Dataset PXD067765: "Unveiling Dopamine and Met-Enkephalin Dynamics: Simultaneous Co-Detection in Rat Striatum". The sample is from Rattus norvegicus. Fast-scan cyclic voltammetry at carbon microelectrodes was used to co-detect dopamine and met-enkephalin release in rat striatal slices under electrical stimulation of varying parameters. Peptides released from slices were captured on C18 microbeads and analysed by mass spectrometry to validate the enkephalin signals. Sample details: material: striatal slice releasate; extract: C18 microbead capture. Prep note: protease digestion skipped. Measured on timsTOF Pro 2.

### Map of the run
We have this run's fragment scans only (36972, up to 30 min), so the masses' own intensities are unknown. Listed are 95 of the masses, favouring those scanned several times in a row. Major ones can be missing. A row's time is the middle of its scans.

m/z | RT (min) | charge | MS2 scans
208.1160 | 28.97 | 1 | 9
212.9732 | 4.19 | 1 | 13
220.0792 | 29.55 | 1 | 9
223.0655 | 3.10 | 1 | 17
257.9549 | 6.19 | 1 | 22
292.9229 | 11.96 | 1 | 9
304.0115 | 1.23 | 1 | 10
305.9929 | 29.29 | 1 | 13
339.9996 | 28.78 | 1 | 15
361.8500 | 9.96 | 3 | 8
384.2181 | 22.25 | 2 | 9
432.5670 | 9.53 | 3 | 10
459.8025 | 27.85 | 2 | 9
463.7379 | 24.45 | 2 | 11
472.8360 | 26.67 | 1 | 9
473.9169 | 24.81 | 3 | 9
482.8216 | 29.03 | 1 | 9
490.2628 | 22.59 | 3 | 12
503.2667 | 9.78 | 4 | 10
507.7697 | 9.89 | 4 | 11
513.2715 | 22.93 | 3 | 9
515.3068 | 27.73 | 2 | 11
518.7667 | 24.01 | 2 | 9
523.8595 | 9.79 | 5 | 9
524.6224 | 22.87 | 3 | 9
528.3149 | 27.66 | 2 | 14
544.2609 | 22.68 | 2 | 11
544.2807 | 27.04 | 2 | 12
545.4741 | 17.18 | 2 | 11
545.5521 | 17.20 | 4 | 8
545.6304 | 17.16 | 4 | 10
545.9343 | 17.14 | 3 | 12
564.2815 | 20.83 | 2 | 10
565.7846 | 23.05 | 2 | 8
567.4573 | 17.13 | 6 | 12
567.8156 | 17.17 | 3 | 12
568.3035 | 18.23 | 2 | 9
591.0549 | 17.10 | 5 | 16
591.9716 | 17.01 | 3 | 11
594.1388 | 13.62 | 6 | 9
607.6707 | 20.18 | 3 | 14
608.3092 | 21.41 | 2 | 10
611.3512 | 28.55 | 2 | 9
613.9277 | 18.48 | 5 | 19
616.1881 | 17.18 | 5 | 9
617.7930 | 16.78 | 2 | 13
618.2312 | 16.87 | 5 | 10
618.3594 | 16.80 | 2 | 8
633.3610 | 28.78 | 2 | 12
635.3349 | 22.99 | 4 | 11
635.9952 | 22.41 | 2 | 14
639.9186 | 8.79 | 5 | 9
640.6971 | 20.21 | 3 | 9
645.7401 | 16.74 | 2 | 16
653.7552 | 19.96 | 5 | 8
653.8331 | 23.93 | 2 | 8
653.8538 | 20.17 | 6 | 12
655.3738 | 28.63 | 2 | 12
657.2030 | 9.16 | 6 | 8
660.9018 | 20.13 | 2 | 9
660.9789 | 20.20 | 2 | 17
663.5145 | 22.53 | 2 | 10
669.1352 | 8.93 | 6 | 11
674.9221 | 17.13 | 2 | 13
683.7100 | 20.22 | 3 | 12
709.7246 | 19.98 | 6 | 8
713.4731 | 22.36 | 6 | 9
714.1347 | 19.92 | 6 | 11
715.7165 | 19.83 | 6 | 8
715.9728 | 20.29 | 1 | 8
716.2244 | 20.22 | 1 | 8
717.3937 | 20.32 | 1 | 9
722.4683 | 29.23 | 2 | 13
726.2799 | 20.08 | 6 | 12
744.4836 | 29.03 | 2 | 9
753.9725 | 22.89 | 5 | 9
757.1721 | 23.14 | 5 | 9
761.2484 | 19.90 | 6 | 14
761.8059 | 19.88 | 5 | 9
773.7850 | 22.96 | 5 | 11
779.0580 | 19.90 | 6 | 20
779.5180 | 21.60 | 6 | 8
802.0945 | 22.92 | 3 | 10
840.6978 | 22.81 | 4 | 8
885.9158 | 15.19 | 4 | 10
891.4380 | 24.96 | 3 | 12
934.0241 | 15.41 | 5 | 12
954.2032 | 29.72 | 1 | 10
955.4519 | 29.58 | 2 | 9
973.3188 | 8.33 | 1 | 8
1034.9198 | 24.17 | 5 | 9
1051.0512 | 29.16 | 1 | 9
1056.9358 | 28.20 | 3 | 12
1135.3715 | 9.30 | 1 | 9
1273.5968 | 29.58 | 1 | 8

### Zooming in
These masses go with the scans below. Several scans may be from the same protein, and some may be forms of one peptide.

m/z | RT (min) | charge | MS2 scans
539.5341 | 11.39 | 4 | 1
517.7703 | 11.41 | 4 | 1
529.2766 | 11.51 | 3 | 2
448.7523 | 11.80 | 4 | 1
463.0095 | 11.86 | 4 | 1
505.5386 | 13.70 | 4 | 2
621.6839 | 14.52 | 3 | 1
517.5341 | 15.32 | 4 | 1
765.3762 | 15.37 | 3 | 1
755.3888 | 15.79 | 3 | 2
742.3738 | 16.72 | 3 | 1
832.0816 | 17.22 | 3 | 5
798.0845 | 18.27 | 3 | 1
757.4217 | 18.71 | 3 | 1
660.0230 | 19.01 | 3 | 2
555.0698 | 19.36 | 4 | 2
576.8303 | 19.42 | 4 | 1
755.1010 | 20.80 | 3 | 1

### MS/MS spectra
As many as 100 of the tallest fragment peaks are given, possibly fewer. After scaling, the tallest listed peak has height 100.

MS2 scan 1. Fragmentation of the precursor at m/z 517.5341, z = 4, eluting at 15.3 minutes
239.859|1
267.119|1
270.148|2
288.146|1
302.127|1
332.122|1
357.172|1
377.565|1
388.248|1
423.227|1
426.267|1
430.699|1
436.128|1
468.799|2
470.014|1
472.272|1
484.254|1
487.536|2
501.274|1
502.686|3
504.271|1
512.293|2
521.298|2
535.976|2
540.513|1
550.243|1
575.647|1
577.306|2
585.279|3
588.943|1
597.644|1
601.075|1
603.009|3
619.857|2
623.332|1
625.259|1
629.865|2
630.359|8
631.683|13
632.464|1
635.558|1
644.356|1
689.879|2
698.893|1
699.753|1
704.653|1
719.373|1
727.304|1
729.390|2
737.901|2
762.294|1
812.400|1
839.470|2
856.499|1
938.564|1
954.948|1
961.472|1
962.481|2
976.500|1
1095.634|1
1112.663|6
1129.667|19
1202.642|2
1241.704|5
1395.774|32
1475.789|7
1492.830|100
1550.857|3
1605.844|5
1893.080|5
Peak assignments:
| m/z | ion |
|---|---|
| 357.172 | b4-H2O |
| 388.248 | y6^2+ |
| 535.976 | y13^3+ |
| 629.865 | y10^2+ |
| 631.683 | b17^3+ |
| 689.879 | y11-NH3^2+ |
| 737.901 | y12-H2O^2+ |
| 1112.663 | y9-NH3 |
| 1129.667 | y9 |
| 1241.704 | y10-NH3 |
| 1395.774 | y11 |
| 1475.789 | y12-NH3 |
| 1492.830 | y12 |
Rank 1: SSSLSIPHEPKEVRFVVR
Confidence: 90%
Could also be: none close

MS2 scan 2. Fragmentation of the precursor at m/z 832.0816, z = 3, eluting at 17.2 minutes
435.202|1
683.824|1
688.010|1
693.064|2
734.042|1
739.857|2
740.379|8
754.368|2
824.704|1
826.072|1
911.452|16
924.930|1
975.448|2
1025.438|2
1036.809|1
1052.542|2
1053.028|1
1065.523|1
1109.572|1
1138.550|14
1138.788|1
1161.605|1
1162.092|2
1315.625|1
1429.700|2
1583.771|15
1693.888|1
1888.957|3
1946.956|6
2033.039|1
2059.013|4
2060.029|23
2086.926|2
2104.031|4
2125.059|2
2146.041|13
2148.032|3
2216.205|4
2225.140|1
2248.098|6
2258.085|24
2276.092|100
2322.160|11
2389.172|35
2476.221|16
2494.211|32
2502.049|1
Peak assignments:
| m/z | ion |
|---|---|
| 435.202 | y4 |
| 826.072 | precursor-H2O^3+ |
| 911.452 | b9 |
| 1065.523 | b11 |
| 1138.550 | b22^2+ |
| 1161.605 | y22^2+ |
| 1162.092 | y22^2+ isotope |
| 1315.625 | y12-NH3 |
| 1429.700 | y13 |
| 1583.771 | y15 |
| 1946.956 | b19 |
| 2060.029 | b20 |
| 2225.140 | y21 |
| 2248.098 | a22 |
| 2258.085 | b22-H2O |
| 2276.092 | b22 |
| 2322.160 | y22 |
| 2389.172 | b23 |
| 2494.211 | precursor |
Rank 1: GDPVESRGLPGPEDDKPTVISELS
Confidence: 90%
Could also be: none close

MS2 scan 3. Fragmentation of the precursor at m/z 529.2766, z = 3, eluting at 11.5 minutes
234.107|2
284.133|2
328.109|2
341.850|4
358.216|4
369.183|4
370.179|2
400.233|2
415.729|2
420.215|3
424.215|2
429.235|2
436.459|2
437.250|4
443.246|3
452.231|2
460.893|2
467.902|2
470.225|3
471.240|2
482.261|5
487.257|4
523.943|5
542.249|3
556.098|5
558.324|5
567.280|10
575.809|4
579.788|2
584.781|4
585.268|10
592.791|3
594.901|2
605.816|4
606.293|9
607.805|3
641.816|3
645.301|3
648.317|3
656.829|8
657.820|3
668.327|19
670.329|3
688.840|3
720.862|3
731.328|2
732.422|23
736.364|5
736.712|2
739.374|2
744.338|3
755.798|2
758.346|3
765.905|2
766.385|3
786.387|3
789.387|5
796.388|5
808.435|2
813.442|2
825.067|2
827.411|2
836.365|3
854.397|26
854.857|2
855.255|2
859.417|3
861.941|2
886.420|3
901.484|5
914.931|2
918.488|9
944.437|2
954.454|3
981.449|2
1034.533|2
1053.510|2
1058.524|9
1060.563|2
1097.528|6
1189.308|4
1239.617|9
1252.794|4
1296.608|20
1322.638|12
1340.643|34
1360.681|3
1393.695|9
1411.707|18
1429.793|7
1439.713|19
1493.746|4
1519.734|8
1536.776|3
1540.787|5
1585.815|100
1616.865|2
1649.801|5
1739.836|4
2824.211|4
Peak assignments:
| m/z | ion |
|---|---|
| 358.216 | y7-NH3^2+ |
| 369.183 | b3 |
| 370.179 | b7^2+ |
| 415.729 | y8-NH3^2+ |
| 424.215 | y8^2+ |
| 482.261 | b4 |
| 584.781 | b11^2+ |
| 657.820 | y13-H2O^2+ |
| 668.327 | b6 |
| 732.422 | y7 |
| 739.374 | b7 |
| 836.365 | b8-H2O |
| 854.397 | b8 |
| 901.484 | y9-NH3 |
| 918.488 | y9 |
| 1097.528 | b10 |
| 1239.617 | b12 |
| 1322.638 | b13-H2O |
| 1340.643 | b13 |
| 1411.707 | y14-H2O |
| 1439.713 | b14 |
| 1585.815 | precursor |
Rank 1: RPDIADADSRAATVK
Confidence: 99%
Could also be: none close

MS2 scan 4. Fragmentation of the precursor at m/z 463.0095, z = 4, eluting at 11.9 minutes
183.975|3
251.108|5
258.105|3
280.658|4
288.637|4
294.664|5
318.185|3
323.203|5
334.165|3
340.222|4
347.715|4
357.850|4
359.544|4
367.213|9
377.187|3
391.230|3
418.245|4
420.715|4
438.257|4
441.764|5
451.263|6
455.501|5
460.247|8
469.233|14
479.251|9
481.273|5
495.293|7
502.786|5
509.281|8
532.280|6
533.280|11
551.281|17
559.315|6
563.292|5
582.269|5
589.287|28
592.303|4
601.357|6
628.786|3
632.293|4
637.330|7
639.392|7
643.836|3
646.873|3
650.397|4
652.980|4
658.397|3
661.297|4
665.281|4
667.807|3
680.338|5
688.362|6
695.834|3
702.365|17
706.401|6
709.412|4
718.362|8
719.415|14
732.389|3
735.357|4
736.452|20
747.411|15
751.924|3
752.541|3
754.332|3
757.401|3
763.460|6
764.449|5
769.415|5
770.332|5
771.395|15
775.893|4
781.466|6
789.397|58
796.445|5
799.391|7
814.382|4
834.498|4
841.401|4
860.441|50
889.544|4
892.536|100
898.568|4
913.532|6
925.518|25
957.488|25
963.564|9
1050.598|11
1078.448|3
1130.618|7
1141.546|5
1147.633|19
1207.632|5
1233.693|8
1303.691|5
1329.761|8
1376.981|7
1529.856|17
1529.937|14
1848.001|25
Peak assignments:
| m/z | ion |
|---|---|
| 367.213 | b3-NH3 |
| 438.257 | b8-NH3^2+ |
| 460.247 | y4 |
| 479.251 | y9^2+ |
| 495.293 | b9^2+ |
| 551.281 | b5-NH3 |
| 589.287 | y5 |
| 702.365 | y6 |
| 736.452 | a7 |
| 747.411 | b7-NH3 |
| 764.449 | b7 |
| 771.395 | y7-H2O |
| 789.397 | y7 |
| 860.441 | y8 |
| 892.536 | b8 |
| 957.488 | y9 |
| 1130.618 | b11-NH3 |
| 1147.633 | b11 |
Rank 1: RRAPSPVKPASLERVEG
Confidence: 90%
Could also be: none close

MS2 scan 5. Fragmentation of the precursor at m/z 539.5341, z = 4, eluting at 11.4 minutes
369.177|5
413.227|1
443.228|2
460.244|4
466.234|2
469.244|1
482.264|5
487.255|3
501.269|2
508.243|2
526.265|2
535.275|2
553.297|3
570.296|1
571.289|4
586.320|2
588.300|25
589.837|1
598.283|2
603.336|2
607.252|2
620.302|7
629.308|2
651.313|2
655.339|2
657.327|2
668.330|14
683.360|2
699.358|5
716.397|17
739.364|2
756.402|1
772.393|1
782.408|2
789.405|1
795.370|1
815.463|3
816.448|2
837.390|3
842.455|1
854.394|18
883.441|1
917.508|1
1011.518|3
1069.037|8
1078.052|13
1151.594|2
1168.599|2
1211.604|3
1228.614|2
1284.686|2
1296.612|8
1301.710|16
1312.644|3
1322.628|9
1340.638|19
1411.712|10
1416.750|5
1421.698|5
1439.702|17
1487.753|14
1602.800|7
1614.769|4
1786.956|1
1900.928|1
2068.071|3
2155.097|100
Compared with scan 3, this peptide measures about 569.30 Da heavier. The peaks in common include that scan's b3, b4, b6, b7, b8, b13 and b14. Moved by the same mass: that scan's y7 to 1301.710 (y12 here).
Peak assignments:
| m/z | ion |
|---|---|
| 369.177 | b3 |
| 443.228 | y4-NH3 |
| 460.244 | y4 |
| 482.264 | b4 |
| 535.275 | precursor-NH3^4+ |
| 553.297 | b5 |
| 570.296 | y5-H2O |
| 571.289 | y5-NH3 |
| 588.300 | y5 |
| 620.302 | b12^2+ |
| 651.313 | b6-NH3 |
| 668.330 | b6 |
| 699.358 | y6-NH3 |
| 716.397 | y6 |
| 739.364 | b7 |
| 815.463 | y7 |
| 854.394 | b8 |
| 1078.052 | precursor^2+ |
| 1284.686 | y12-NH3 |
| 1301.710 | y12 |
| 1312.644 | a13 |
| 1322.628 | b13-H2O |
| 1340.638 | b13 |
| 1411.712 | a14 |
| 1416.750 | y13 |
| 1421.698 | b14-H2O |
| 1439.702 | b14 |
| 1487.753 | y14 |
| 1602.800 | y15 |
| 1786.956 | y17 |
| 2155.097 | precursor |
Rank 1: RPDIADADSRAATVKQRPTS
Confidence: 99%
Could also be: none close

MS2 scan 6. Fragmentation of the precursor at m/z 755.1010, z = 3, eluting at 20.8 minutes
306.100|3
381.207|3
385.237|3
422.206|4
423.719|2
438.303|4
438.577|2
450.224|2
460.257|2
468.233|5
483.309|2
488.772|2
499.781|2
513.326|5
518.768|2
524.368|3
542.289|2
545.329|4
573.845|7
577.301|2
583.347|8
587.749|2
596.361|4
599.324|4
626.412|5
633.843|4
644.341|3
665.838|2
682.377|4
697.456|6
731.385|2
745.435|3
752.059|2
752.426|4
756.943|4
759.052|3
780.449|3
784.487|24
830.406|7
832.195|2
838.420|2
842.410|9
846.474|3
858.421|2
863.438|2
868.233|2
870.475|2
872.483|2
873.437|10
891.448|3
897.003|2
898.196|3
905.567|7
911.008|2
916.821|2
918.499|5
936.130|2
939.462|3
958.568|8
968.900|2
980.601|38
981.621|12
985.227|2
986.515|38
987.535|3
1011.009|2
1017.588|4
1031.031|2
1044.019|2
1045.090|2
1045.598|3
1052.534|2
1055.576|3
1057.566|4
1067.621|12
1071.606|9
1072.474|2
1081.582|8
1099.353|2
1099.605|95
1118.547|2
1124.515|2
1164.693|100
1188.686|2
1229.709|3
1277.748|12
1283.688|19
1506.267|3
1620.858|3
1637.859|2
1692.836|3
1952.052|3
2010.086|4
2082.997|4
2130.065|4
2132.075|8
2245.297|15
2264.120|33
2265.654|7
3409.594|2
Peak assignments:
| m/z | ion |
|---|---|
| 381.207 | int PSPV |
| 385.237 | y4 |
| 438.303 | int KPLV |
| 468.233 | int PSPVS |
| 513.326 | y5 |
| 573.845 | y12-H2O^2+ |
| 596.361 | int PVSALK |
| 626.412 | y6 |
| 633.843 | b13-NH3^2+ |
| 682.377 | b14-NH3^2+ |
| 697.456 | y7 |
| 731.385 | b15-H2O^2+ |
| 784.487 | y8 |
| 873.437 | b9 |
| 958.568 | y19-NH3^2+ |
| 980.601 | y10 |
| 981.621 | y10 isotope |
| 986.515 | b10 |
| 987.535 | b10 isotope |
| 1017.588 | y20^2+ |
| 1045.090 | b21^2+ |
| 1045.598 | b21^2+ isotope |
| 1067.621 | y11 |
| 1071.606 | a11 |
| 1081.582 | b11-H2O |
| 1099.605 | b11 |
| 1164.693 | y12 |
| 1277.748 | y13 |
| 1283.688 | b13 |
| 1620.858 | b17-NH3 |
| 1637.859 | b17 |
Rank 1: TGATTGRDLLLPSPVSALKPLVG
Confidence: 99%
Could also be: none close

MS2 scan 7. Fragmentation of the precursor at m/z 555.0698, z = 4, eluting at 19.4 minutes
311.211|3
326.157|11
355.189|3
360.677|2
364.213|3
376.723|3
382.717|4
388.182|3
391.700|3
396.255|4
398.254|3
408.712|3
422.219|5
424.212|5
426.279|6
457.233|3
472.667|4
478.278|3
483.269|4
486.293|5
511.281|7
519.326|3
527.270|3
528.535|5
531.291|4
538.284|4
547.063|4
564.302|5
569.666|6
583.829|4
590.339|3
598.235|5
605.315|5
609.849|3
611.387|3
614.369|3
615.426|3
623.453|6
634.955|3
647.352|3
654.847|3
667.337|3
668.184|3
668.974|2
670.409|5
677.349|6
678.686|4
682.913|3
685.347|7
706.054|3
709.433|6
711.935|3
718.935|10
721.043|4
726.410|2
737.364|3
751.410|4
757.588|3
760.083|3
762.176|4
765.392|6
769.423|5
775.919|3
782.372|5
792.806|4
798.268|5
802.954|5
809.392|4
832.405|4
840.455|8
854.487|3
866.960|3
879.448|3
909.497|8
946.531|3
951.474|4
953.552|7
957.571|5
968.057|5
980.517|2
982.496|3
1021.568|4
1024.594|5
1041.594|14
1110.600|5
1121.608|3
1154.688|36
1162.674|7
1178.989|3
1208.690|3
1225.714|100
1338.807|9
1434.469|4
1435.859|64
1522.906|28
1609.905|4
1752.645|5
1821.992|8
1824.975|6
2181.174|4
Peak assignments:
| m/z | ion |
|---|---|
| 391.700 | b8^2+ |
| 396.255 | b4 |
| 511.281 | b5 |
| 569.666 | y17^3+ |
| 677.349 | b7-H2O |
| 709.433 | y14-H2O^2+ |
| 769.423 | y7-NH3 |
| 840.455 | y8-NH3 |
| 879.448 | b9 |
| 953.552 | y9-NH3 |
| 968.057 | y19^2+ |
| 1024.594 | y10-NH3 |
| 1041.594 | y10 |
| 1154.688 | y11 |
| 1208.690 | y12-NH3 |
| 1225.714 | y12 |
| 1338.807 | y13 |
| 1435.859 | y14 |
| 1522.906 | y15 |
| 1609.905 | y16 |
| 1821.992 | y18 |
Rank 1: GKPLDPSSPLALALAARERALA
Confidence: 90%
Could also be: none close

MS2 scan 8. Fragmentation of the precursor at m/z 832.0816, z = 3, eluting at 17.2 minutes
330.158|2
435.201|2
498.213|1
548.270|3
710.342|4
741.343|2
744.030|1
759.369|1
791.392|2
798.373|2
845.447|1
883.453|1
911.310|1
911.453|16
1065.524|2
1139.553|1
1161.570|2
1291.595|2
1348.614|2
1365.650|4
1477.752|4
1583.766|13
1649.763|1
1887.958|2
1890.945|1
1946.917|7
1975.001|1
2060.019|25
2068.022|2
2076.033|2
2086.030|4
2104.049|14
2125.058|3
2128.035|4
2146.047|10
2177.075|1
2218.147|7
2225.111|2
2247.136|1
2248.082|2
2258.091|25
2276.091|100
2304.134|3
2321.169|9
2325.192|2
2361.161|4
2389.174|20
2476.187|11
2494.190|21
The same precursor as scan 2 and at about the same time. The peaks in common include that scan's b11, b19, b20, b22, b23, y4, y15 and y21.
Peak assignments:
| m/z | ion |
|---|---|
| 330.158 | y3-H2O |
| 435.201 | y4 |
| 498.213 | b5 |
| 741.343 | b7 |
| 798.373 | b8 |
| 845.447 | y8 |
| 883.453 | a9 |
| 911.453 | b9 |
| 1065.524 | b11 |
| 1161.570 | y22^2+ |
| 1291.595 | b13 |
| 1583.766 | y15 |
| 1649.763 | b16 |
| 1946.917 | b19 |
| 2060.019 | b20 |
| 2225.111 | y21 |
| 2248.082 | a22 |
| 2258.091 | b22-H2O |
| 2276.091 | b22 |
| 2304.134 | y22-H2O |
| 2361.161 | a23 |
| 2389.174 | b23 |
| 2494.190 | precursor |
Rank 1: GDPVESRGLPGPEDDKPTVISELS
Confidence: 99%
Could also be: none close

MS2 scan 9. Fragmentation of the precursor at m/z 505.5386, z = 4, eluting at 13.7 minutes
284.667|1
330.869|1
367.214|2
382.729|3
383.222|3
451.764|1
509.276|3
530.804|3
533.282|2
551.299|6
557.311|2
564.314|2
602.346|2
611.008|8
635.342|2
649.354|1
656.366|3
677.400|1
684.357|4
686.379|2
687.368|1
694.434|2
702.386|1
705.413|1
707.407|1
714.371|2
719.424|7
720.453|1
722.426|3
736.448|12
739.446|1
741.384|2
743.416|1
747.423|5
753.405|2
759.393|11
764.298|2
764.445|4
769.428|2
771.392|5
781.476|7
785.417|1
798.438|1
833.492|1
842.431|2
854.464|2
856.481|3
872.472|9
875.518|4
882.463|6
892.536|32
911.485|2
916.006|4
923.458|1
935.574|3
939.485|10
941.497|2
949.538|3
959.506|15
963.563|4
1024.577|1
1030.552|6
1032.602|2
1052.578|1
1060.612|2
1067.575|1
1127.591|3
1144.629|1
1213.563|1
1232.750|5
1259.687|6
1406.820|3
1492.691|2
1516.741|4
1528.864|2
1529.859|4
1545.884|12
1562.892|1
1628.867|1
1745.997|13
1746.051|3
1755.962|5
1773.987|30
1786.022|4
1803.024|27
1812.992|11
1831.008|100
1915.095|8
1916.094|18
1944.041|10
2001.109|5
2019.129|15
Against scan 4, the neutral mass is about 170.12 Da heavier. The peaks in common include that scan's b7 and b8. Moved by the same mass: that scan's y5 to 759.393 (y7 here), y6 to 872.472 (y8 here), y7 to 959.506 (y9 here), y8 to 1030.552 (y10 here), y9 to 1127.591 (y11 here).
Peak assignments:
| m/z | ion |
|---|---|
| 284.667 | b5^2+ |
| 367.214 | b3-NH3 |
| 382.729 | b7^2+ |
| 383.222 | b11^3+ |
| 551.299 | b5-NH3 |
| 611.008 | b17^3+ |
| 686.379 | b13-H2O^2+ |
| 736.448 | a7 |
| 741.384 | y7-H2O |
| 747.423 | b7-NH3 |
| 759.393 | y7 |
| 764.445 | b7 |
| 854.464 | y8-H2O |
| 872.472 | y8 |
| 875.518 | b8-NH3 |
| 892.536 | b8 |
| 916.006 | b17^2+ |
| 941.497 | y9-H2O |
| 959.506 | y9 |
| 963.563 | b18-H2O^2+ |
| 1030.552 | y10 |
| 1060.612 | b10 |
| 1127.591 | y11 |
| 1528.864 | b14-NH3 |
| 1545.884 | b14 |
| 1745.997 | a16 |
| 1755.962 | b16-H2O |
| 1773.987 | b16 |
| 1803.024 | a17 |
| 1812.992 | b17-H2O |
| 1831.008 | b17 |
| 2019.129 | precursor |
Rank 1: RRAPSPVKPASLERVEGLG
Confidence: 99%
Could also be: none close

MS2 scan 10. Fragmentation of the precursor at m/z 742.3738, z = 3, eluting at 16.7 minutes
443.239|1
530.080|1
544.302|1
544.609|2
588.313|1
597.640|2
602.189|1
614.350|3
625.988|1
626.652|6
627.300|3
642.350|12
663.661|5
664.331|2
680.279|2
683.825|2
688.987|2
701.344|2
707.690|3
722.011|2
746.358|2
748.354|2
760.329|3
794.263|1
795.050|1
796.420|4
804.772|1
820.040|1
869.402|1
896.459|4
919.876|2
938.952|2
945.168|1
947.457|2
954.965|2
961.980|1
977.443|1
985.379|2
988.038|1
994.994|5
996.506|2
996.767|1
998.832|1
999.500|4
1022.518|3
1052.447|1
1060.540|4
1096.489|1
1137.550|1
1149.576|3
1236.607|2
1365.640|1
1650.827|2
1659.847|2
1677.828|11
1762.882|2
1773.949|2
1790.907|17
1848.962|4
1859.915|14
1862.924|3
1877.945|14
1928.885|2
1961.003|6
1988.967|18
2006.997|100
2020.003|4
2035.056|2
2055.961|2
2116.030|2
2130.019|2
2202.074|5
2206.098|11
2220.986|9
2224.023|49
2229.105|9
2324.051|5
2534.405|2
Compared with scan 2, this peptide measures about 269.12 Da lighter. Shifted by that mass: that scan's b19 to 1677.828 (b16 here), b20 to 1790.907 (b17 here), b22 to 2006.997 (b19 here).
Peak assignments:
| m/z | ion |
|---|---|
| 443.239 | int ISEL |
| 614.350 | a6 |
| 642.350 | b6 |
| 796.420 | b8 |
| 994.994 | b19-H2O^2+ |
| 1022.518 | b10 |
| 1060.540 | b20^2+ |
| 1137.550 | b11 |
| 1677.828 | b16 |
| 1790.907 | b17 |
| 1859.915 | b18-H2O |
| 1877.945 | b18 |
| 1988.967 | b19-H2O |
| 2006.997 | b19 |
Rank 1: VESRGLPGPEDDKPTVISELS
Confidence: 90%
Could also be: none close

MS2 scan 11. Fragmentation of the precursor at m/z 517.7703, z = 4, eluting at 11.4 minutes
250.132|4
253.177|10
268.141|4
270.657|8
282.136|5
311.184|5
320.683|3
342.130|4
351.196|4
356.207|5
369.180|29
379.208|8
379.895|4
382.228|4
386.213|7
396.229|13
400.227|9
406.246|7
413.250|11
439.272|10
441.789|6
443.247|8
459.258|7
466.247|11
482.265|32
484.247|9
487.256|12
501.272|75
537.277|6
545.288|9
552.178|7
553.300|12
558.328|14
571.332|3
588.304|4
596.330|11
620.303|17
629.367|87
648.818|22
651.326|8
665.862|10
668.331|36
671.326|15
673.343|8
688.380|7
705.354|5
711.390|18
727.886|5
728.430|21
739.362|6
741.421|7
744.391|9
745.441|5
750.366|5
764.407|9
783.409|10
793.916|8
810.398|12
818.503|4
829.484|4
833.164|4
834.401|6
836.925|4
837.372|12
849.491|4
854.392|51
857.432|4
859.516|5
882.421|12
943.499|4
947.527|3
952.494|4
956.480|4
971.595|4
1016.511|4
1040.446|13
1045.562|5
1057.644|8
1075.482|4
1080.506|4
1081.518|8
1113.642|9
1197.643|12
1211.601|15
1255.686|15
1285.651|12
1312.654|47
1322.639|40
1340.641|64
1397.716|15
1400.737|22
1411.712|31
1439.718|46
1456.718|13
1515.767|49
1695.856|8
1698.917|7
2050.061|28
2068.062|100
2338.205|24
Relative to scan 5, the neutral mass is about 87.06 Da lighter. Shared peaks include scan 5's b4, b5, b6, b7, b8, b12^2+, b13 and b14. Moved by the same mass: that scan's y15 to 1515.767 (y14 here).
Peak assignments:
| m/z | ion |
|---|---|
| 356.207 | y6-NH3^2+ |
| 369.180 | b3 |
| 386.213 | int SRAA |
| 400.227 | int RAAT |
| 406.246 | y7-H2O^2+ |
| 482.265 | b4 |
| 484.247 | y4-NH3 |
| 501.272 | y4 |
| 553.300 | b5 |
| 620.303 | b12^2+ |
| 629.367 | y5 |
| 668.331 | b6 |
| 711.390 | y6-NH3 |
| 728.430 | y6 |
| 739.362 | b7 |
| 793.916 | y15^2+ |
| 829.484 | y7 |
| 837.372 | b8-NH3 |
| 854.392 | b8 |
| 956.480 | y18^2+ |
| 1080.506 | b10-NH3 |
| 1197.643 | y11-NH3 |
| 1312.654 | y12-NH3 |
| 1322.639 | b13-H2O |
| 1340.641 | b13 |
| 1400.737 | y13 |
| 1411.712 | a14 |
| 1439.718 | b14 |
| 1515.767 | y14 |
| 1695.856 | b16 |
| 2068.062 | precursor |
Rank 1: RPDIADADSRAATVKQRPT
Confidence: 99%
Could also be: none close

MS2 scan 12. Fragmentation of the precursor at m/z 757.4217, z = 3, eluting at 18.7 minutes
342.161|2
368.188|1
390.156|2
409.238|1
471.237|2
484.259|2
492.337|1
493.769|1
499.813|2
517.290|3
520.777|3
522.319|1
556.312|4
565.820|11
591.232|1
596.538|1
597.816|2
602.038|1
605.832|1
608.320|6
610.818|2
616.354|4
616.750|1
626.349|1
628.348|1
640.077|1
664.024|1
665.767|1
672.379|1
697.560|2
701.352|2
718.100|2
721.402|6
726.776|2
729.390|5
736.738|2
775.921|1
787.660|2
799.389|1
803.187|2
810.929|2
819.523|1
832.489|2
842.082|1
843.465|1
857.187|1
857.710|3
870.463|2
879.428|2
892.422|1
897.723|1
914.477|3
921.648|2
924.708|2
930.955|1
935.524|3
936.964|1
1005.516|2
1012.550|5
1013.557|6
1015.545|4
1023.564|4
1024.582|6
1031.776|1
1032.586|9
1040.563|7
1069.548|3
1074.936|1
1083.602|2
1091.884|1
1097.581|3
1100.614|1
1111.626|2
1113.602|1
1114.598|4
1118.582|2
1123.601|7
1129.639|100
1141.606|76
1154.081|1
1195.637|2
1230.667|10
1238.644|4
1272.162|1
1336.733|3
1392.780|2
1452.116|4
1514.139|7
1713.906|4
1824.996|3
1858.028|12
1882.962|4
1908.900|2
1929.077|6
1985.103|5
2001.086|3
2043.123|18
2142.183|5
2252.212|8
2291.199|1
Peak assignments:
| m/z | ion |
|---|---|
| 409.238 | y8-NH3^2+ |
| 520.777 | b12^2+ |
| 522.319 | int PPTIL |
| 556.312 | y11-H2O^2+ |
| 608.320 | y6 |
| 610.818 | b14-H2O^2+ |
| 626.349 | b8 |
| 672.379 | y13^2+ |
| 721.402 | y7 |
| 870.463 | b10 |
| 935.524 | y9 |
| 1012.550 | a12 |
| 1013.557 | y21-NH3^2+ |
| 1015.545 | y10-NH3 |
| 1023.564 | b12-NH3 |
| 1032.586 | y10 |
| 1040.563 | b12 |
| 1111.626 | y11-H2O |
| 1113.602 | a13 |
| 1123.601 | b13-H2O |
| 1129.639 | y11 |
| 1141.606 | b13 |
| 1230.667 | y12 |
| 1238.644 | b14 |
| 1858.028 | y18 |
| 1929.077 | y19 |
| 2043.123 | y21 |
| 2142.183 | y22 |
Rank 1: AGVGGAGRPFGLTPPTILKSSSLS
Confidence: 99%
Could also be: none close

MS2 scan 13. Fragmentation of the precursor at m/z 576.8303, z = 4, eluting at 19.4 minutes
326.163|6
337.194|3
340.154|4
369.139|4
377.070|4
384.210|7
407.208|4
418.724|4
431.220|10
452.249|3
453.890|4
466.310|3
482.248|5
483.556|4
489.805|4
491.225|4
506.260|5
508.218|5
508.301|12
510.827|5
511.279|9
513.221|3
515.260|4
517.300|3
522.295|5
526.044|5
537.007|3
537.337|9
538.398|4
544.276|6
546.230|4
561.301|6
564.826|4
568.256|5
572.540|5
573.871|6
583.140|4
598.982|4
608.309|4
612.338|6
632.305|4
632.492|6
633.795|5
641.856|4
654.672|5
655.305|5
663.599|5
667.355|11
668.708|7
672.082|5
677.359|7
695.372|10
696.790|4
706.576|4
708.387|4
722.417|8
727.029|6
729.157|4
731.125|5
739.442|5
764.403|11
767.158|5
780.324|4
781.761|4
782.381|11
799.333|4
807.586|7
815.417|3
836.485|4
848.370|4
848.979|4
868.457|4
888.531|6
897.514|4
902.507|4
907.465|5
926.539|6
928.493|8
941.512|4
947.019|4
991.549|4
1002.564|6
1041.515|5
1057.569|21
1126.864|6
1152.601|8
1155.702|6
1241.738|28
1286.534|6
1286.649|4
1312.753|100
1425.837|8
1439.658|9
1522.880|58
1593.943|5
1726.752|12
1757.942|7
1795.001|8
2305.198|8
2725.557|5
Compared with scan 7, this peptide measures about 87.04 Da heavier. Recurring here: scan 7's b5. Moved by the same mass: scan 7's y11 to 1241.738 (y12 here), y12 to 1312.753 (y13 here), y13 to 1425.837 (y14 here), y14 to 1522.880 (y15 here).
Peak assignments:
| m/z | ion |
|---|---|
| 326.163 | int PLD |
| 431.220 | b9-H2O^2+ |
| 482.248 | int PSSPL |
| 508.301 | y15^3+ |
| 511.279 | b5 |
| 517.300 | y5 |
| 564.826 | y11^2+ |
| 608.309 | b6 |
| 612.338 | y12-H2O^2+ |
| 677.359 | b7-H2O |
| 695.372 | b7 |
| 764.403 | b8-H2O |
| 782.381 | b8 |
| 848.979 | y17^2+ |
| 888.531 | y18-H2O^2+ |
| 897.514 | y18^2+ |
| 926.539 | y9-H2O |
| 1002.564 | y20-H2O^2+ |
| 1057.569 | y10 |
| 1241.738 | y12 |
| 1312.753 | y13 |
| 1425.837 | y14 |
| 1522.880 | y15 |
Rank 1: GKPLDPSSPLALALAARERALAS
Confidence: 90%
Could also be: none close

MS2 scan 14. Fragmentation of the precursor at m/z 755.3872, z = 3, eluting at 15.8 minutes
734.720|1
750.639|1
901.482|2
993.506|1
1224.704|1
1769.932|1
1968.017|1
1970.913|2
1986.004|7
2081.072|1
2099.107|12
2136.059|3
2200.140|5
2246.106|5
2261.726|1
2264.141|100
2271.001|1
Peak assignments:
| m/z | ion |
|---|---|
| 901.482 | b8 |
| 993.506 | b18^2+ |
| 1224.704 | b11 |
| 1769.932 | b16 |
| 1968.017 | b18-H2O |
| 1986.004 | b18 |
| 2081.072 | b19-H2O |
| 2099.107 | b19 |
| 2136.059 | y19 |
| 2264.141 | precursor |
Rank 1: KGPVTFRDPLLKQSSDSELM(ox)
Confidence: 90%
Could also be: none close

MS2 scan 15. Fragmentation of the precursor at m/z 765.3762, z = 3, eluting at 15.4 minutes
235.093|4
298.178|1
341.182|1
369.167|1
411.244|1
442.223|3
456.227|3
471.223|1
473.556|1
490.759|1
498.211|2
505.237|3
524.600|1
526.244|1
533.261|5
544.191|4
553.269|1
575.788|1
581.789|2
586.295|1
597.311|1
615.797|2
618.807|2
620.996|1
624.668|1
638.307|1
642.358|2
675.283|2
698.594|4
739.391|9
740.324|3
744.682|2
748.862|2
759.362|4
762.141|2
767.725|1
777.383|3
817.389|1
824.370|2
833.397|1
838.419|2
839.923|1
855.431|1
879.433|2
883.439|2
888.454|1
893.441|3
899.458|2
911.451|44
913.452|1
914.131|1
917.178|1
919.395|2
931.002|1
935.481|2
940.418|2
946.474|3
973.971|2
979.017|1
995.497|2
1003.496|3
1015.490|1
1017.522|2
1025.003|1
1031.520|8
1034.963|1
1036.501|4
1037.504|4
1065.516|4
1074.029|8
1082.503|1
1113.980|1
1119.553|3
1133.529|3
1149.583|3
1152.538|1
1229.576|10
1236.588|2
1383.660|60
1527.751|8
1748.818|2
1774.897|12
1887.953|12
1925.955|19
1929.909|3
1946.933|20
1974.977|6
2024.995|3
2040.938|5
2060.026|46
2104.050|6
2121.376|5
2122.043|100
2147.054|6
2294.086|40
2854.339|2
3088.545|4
Compared with scan 2, the neutral mass is about 200.12 Da lighter. Recurring here: scan 2's b9, b11, b19 and b20. Shifted by that mass: scan 2's y4 to 235.093 (y2 here), y13 to 1229.576 (y11 here), y15 to 1383.660 (y13 here), y21 to 2024.995 (y19 here), y22 to 2122.043 (y20 here).
Peak assignments:
| m/z | ion |
|---|---|
| 235.093 | y2 |
| 298.178 | int PTV |
| 341.182 | a4 |
| 369.167 | b4 |
| 442.223 | int DKPT |
| 456.227 | b9^2+ |
| 498.211 | b5 |
| 533.261 | b11^2+ |
| 581.789 | b12^2+ |
| 748.862 | y14^2+ |
| 759.362 | precursor-H2O^3+ |
| 777.383 | y15^2+ |
| 855.431 | y16^2+ |
| 888.454 | y8 |
| 893.441 | b9-H2O |
| 911.451 | b9 |
| 973.971 | b19^2+ |
| 1003.496 | y9 |
| 1065.516 | b11 |
| 1074.029 | b21^2+ |
| 1229.576 | y11 |
| 1383.660 | y13 |
| 1925.955 | y18 |
| 1929.909 | b19-NH3 |
| 1946.933 | b19 |
| 2024.995 | y19 |
| 2060.026 | b20 |
| 2104.050 | y20-H2O |
| 2122.043 | y20 |
| 2147.054 | b21 |
| 2294.086 | precursor |
Rank 1: GDPVESRGLPGPEDDKPTVISE
Confidence: 99%
Could also be: none close

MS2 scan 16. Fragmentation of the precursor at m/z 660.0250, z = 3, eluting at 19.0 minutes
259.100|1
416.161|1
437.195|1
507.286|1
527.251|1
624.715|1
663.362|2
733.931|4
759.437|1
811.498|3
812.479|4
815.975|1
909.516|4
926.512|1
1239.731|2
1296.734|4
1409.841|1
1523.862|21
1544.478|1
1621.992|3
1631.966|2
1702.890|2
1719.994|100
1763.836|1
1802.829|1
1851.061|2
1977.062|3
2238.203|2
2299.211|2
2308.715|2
Peak assignments:
| m/z | ion |
|---|---|
| 259.100 | b2 |
| 437.195 | b4-H2O |
| 733.931 | y15^2+ |
| 811.498 | y8 |
| 909.516 | y9-NH3 |
| 926.512 | y9 |
| 1239.731 | y12 |
| 1296.734 | y13 |
| 1409.841 | y14 |
| 1523.862 | y16 |
| 1719.994 | y18 |
Rank 1: EEPVGGLGSLLDPAKKSPIA
Confidence: 90%
Could also be: none close

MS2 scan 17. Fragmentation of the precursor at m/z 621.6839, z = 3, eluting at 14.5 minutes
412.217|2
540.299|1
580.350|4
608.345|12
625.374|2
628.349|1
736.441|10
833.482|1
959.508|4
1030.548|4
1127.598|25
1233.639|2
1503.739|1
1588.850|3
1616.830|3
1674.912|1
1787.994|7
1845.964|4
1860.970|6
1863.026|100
Against scan 9, this peptide measures about 156.10 Da lighter. Recurring here: scan 9's y9, y10 and y11. Shifted by that mass: that scan's b7 to 608.345 (b6 here), b8 to 736.441 (b7 here), b17 to 1674.912 (b16 here).
Peak assignments:
| m/z | ion |
|---|---|
| 580.350 | a6 |
| 608.345 | b6 |
| 628.349 | y12^2+ |
| 736.441 | b7 |
| 959.508 | y9 |
| 1030.548 | y10 |
| 1127.598 | y11 |
| 1674.912 | b16 |
| 1787.994 | b17 |
| 1863.026 | precursor |
Rank 1: RAPSPVKPASLERVEGLG
Confidence: 90%
Could also be: none close

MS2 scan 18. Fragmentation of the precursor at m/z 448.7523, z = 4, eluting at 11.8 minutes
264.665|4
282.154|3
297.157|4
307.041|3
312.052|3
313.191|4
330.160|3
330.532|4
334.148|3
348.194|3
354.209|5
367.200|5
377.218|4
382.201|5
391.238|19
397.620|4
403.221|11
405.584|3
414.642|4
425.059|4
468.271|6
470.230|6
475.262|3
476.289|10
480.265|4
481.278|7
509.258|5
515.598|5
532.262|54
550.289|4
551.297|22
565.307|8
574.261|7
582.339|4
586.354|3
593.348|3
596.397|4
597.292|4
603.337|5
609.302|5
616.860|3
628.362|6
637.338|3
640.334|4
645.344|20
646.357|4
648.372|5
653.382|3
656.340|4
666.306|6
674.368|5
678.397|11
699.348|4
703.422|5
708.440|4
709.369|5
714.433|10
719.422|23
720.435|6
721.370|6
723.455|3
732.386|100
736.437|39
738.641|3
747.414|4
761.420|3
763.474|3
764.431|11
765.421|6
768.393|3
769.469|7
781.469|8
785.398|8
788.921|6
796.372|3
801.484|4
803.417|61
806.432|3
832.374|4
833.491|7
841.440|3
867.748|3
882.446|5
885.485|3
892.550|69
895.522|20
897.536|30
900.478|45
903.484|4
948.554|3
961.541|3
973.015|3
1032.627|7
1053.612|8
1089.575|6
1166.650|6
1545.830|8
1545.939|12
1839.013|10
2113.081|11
Relative to scan 4, the neutral mass is about 57.03 Da lighter. Recurring here: that scan's b7 and b8. Moved by the same mass: scan 4's y4 to 403.221 (y3 here), y5 to 532.262 (y4 here), y6 to 645.344 (y5 here), y8 to 803.417 (y7 here), y9 to 900.478 (y8 here).
Peak assignments:
| m/z | ion |
|---|---|
| 330.160 | int SLE |
| 330.532 | b9^3+ |
| 354.209 | b10^3+ |
| 367.200 | b3-NH3 |
| 403.221 | y3 |
| 481.278 | b4 |
| 532.262 | y4 |
| 550.289 | b5-H2O |
| 551.297 | b5-NH3 |
| 565.307 | b11-H2O^2+ |
| 645.344 | y5 |
| 646.357 | y5 isotope |
| 648.372 | b6-NH3 |
| 656.340 | y12^2+ |
| 732.386 | y6 |
| 736.437 | a7 |
| 747.414 | b7-NH3 |
| 764.431 | b7 |
| 785.398 | y7-H2O |
| 803.417 | y7 |
| 882.446 | y8-H2O |
| 892.550 | b8 |
| 900.478 | y8 |
| 1545.939 | b14 |
Rank 1: RRAPSPVKPASLERVE
Confidence: 99%
Could also be: none close

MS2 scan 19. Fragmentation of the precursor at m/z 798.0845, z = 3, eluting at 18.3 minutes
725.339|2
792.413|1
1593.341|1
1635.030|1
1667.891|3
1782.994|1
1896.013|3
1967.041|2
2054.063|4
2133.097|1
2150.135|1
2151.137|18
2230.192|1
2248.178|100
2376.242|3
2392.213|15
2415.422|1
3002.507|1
Peak assignments:
| m/z | ion |
|---|---|
| 725.339 | b8 |
| 792.413 | precursor-NH3^3+ |
| 1667.891 | y15 |
| 1896.013 | y17 |
| 1967.041 | y18 |
| 2054.063 | y19 |
| 2133.097 | y20-H2O |
| 2151.137 | y20 |
| 2230.192 | y21-H2O |
| 2248.178 | y21 |
| 2392.213 | precursor |
Rank 1: GSPPSADLPSLQPSRSIDERLLG
Confidence: 90%
Could also be: none close

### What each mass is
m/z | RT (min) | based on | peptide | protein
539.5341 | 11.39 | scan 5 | RPDIADADSRAATVKQRPTS | Shank3
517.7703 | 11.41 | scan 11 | RPDIADADSRAATVKQRPT | Shank3
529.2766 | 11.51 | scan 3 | RPDIADADSRAATVK | Shank3
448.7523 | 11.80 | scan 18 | RRAPSPVKPASLERVE | Shank3
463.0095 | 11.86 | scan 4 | RRAPSPVKPASLERVEG | Shank3
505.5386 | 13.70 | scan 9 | RRAPSPVKPASLERVEGLG | Shank3
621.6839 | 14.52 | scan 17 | RAPSPVKPASLERVEGLG | Shank3
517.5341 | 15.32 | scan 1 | SSSLSIPHEPKEVRFVVR | Shank3
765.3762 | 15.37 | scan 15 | GDPVESRGLPGPEDDKPTVISE | Shank3
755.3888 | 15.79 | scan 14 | KGPVTFRDPLLKQSSDSELM(ox) | Shank3
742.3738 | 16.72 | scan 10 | VESRGLPGPEDDKPTVISELS | Shank3
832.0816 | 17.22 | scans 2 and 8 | GDPVESRGLPGPEDDKPTVISELS | Shank3
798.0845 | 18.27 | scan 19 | GSPPSADLPSLQPSRSIDERLLG | Shank3
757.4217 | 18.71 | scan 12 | AGVGGAGRPFGLTPPTILKSSSLS | Shank3
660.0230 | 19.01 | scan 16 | EEPVGGLGSLLDPAKKSPIA | Shank3
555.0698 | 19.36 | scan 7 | GKPLDPSSPLALALAARERALA | Shank3
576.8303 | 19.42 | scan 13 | GKPLDPSSPLALALAARERALAS | Shank3
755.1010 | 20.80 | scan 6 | TGATTGRDLLLPSPVSALKPLVG | Shank3

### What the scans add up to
- Scans 1, 2, 3, 4, 5, 6, 7, 8, 9, 10, 11, 12, 13, 14, 15, 16, 17, 18 and 19: 18 peptides of SH3 and multiple ankyrin repeat domains protein 3 (Shank3, Q9JLU4). These scans cover residues 726-745, 1039-1084, 1101-1123, 1425-1444, 1476-1499, 1514-1533 and 1583-1638 of its 1740 residues.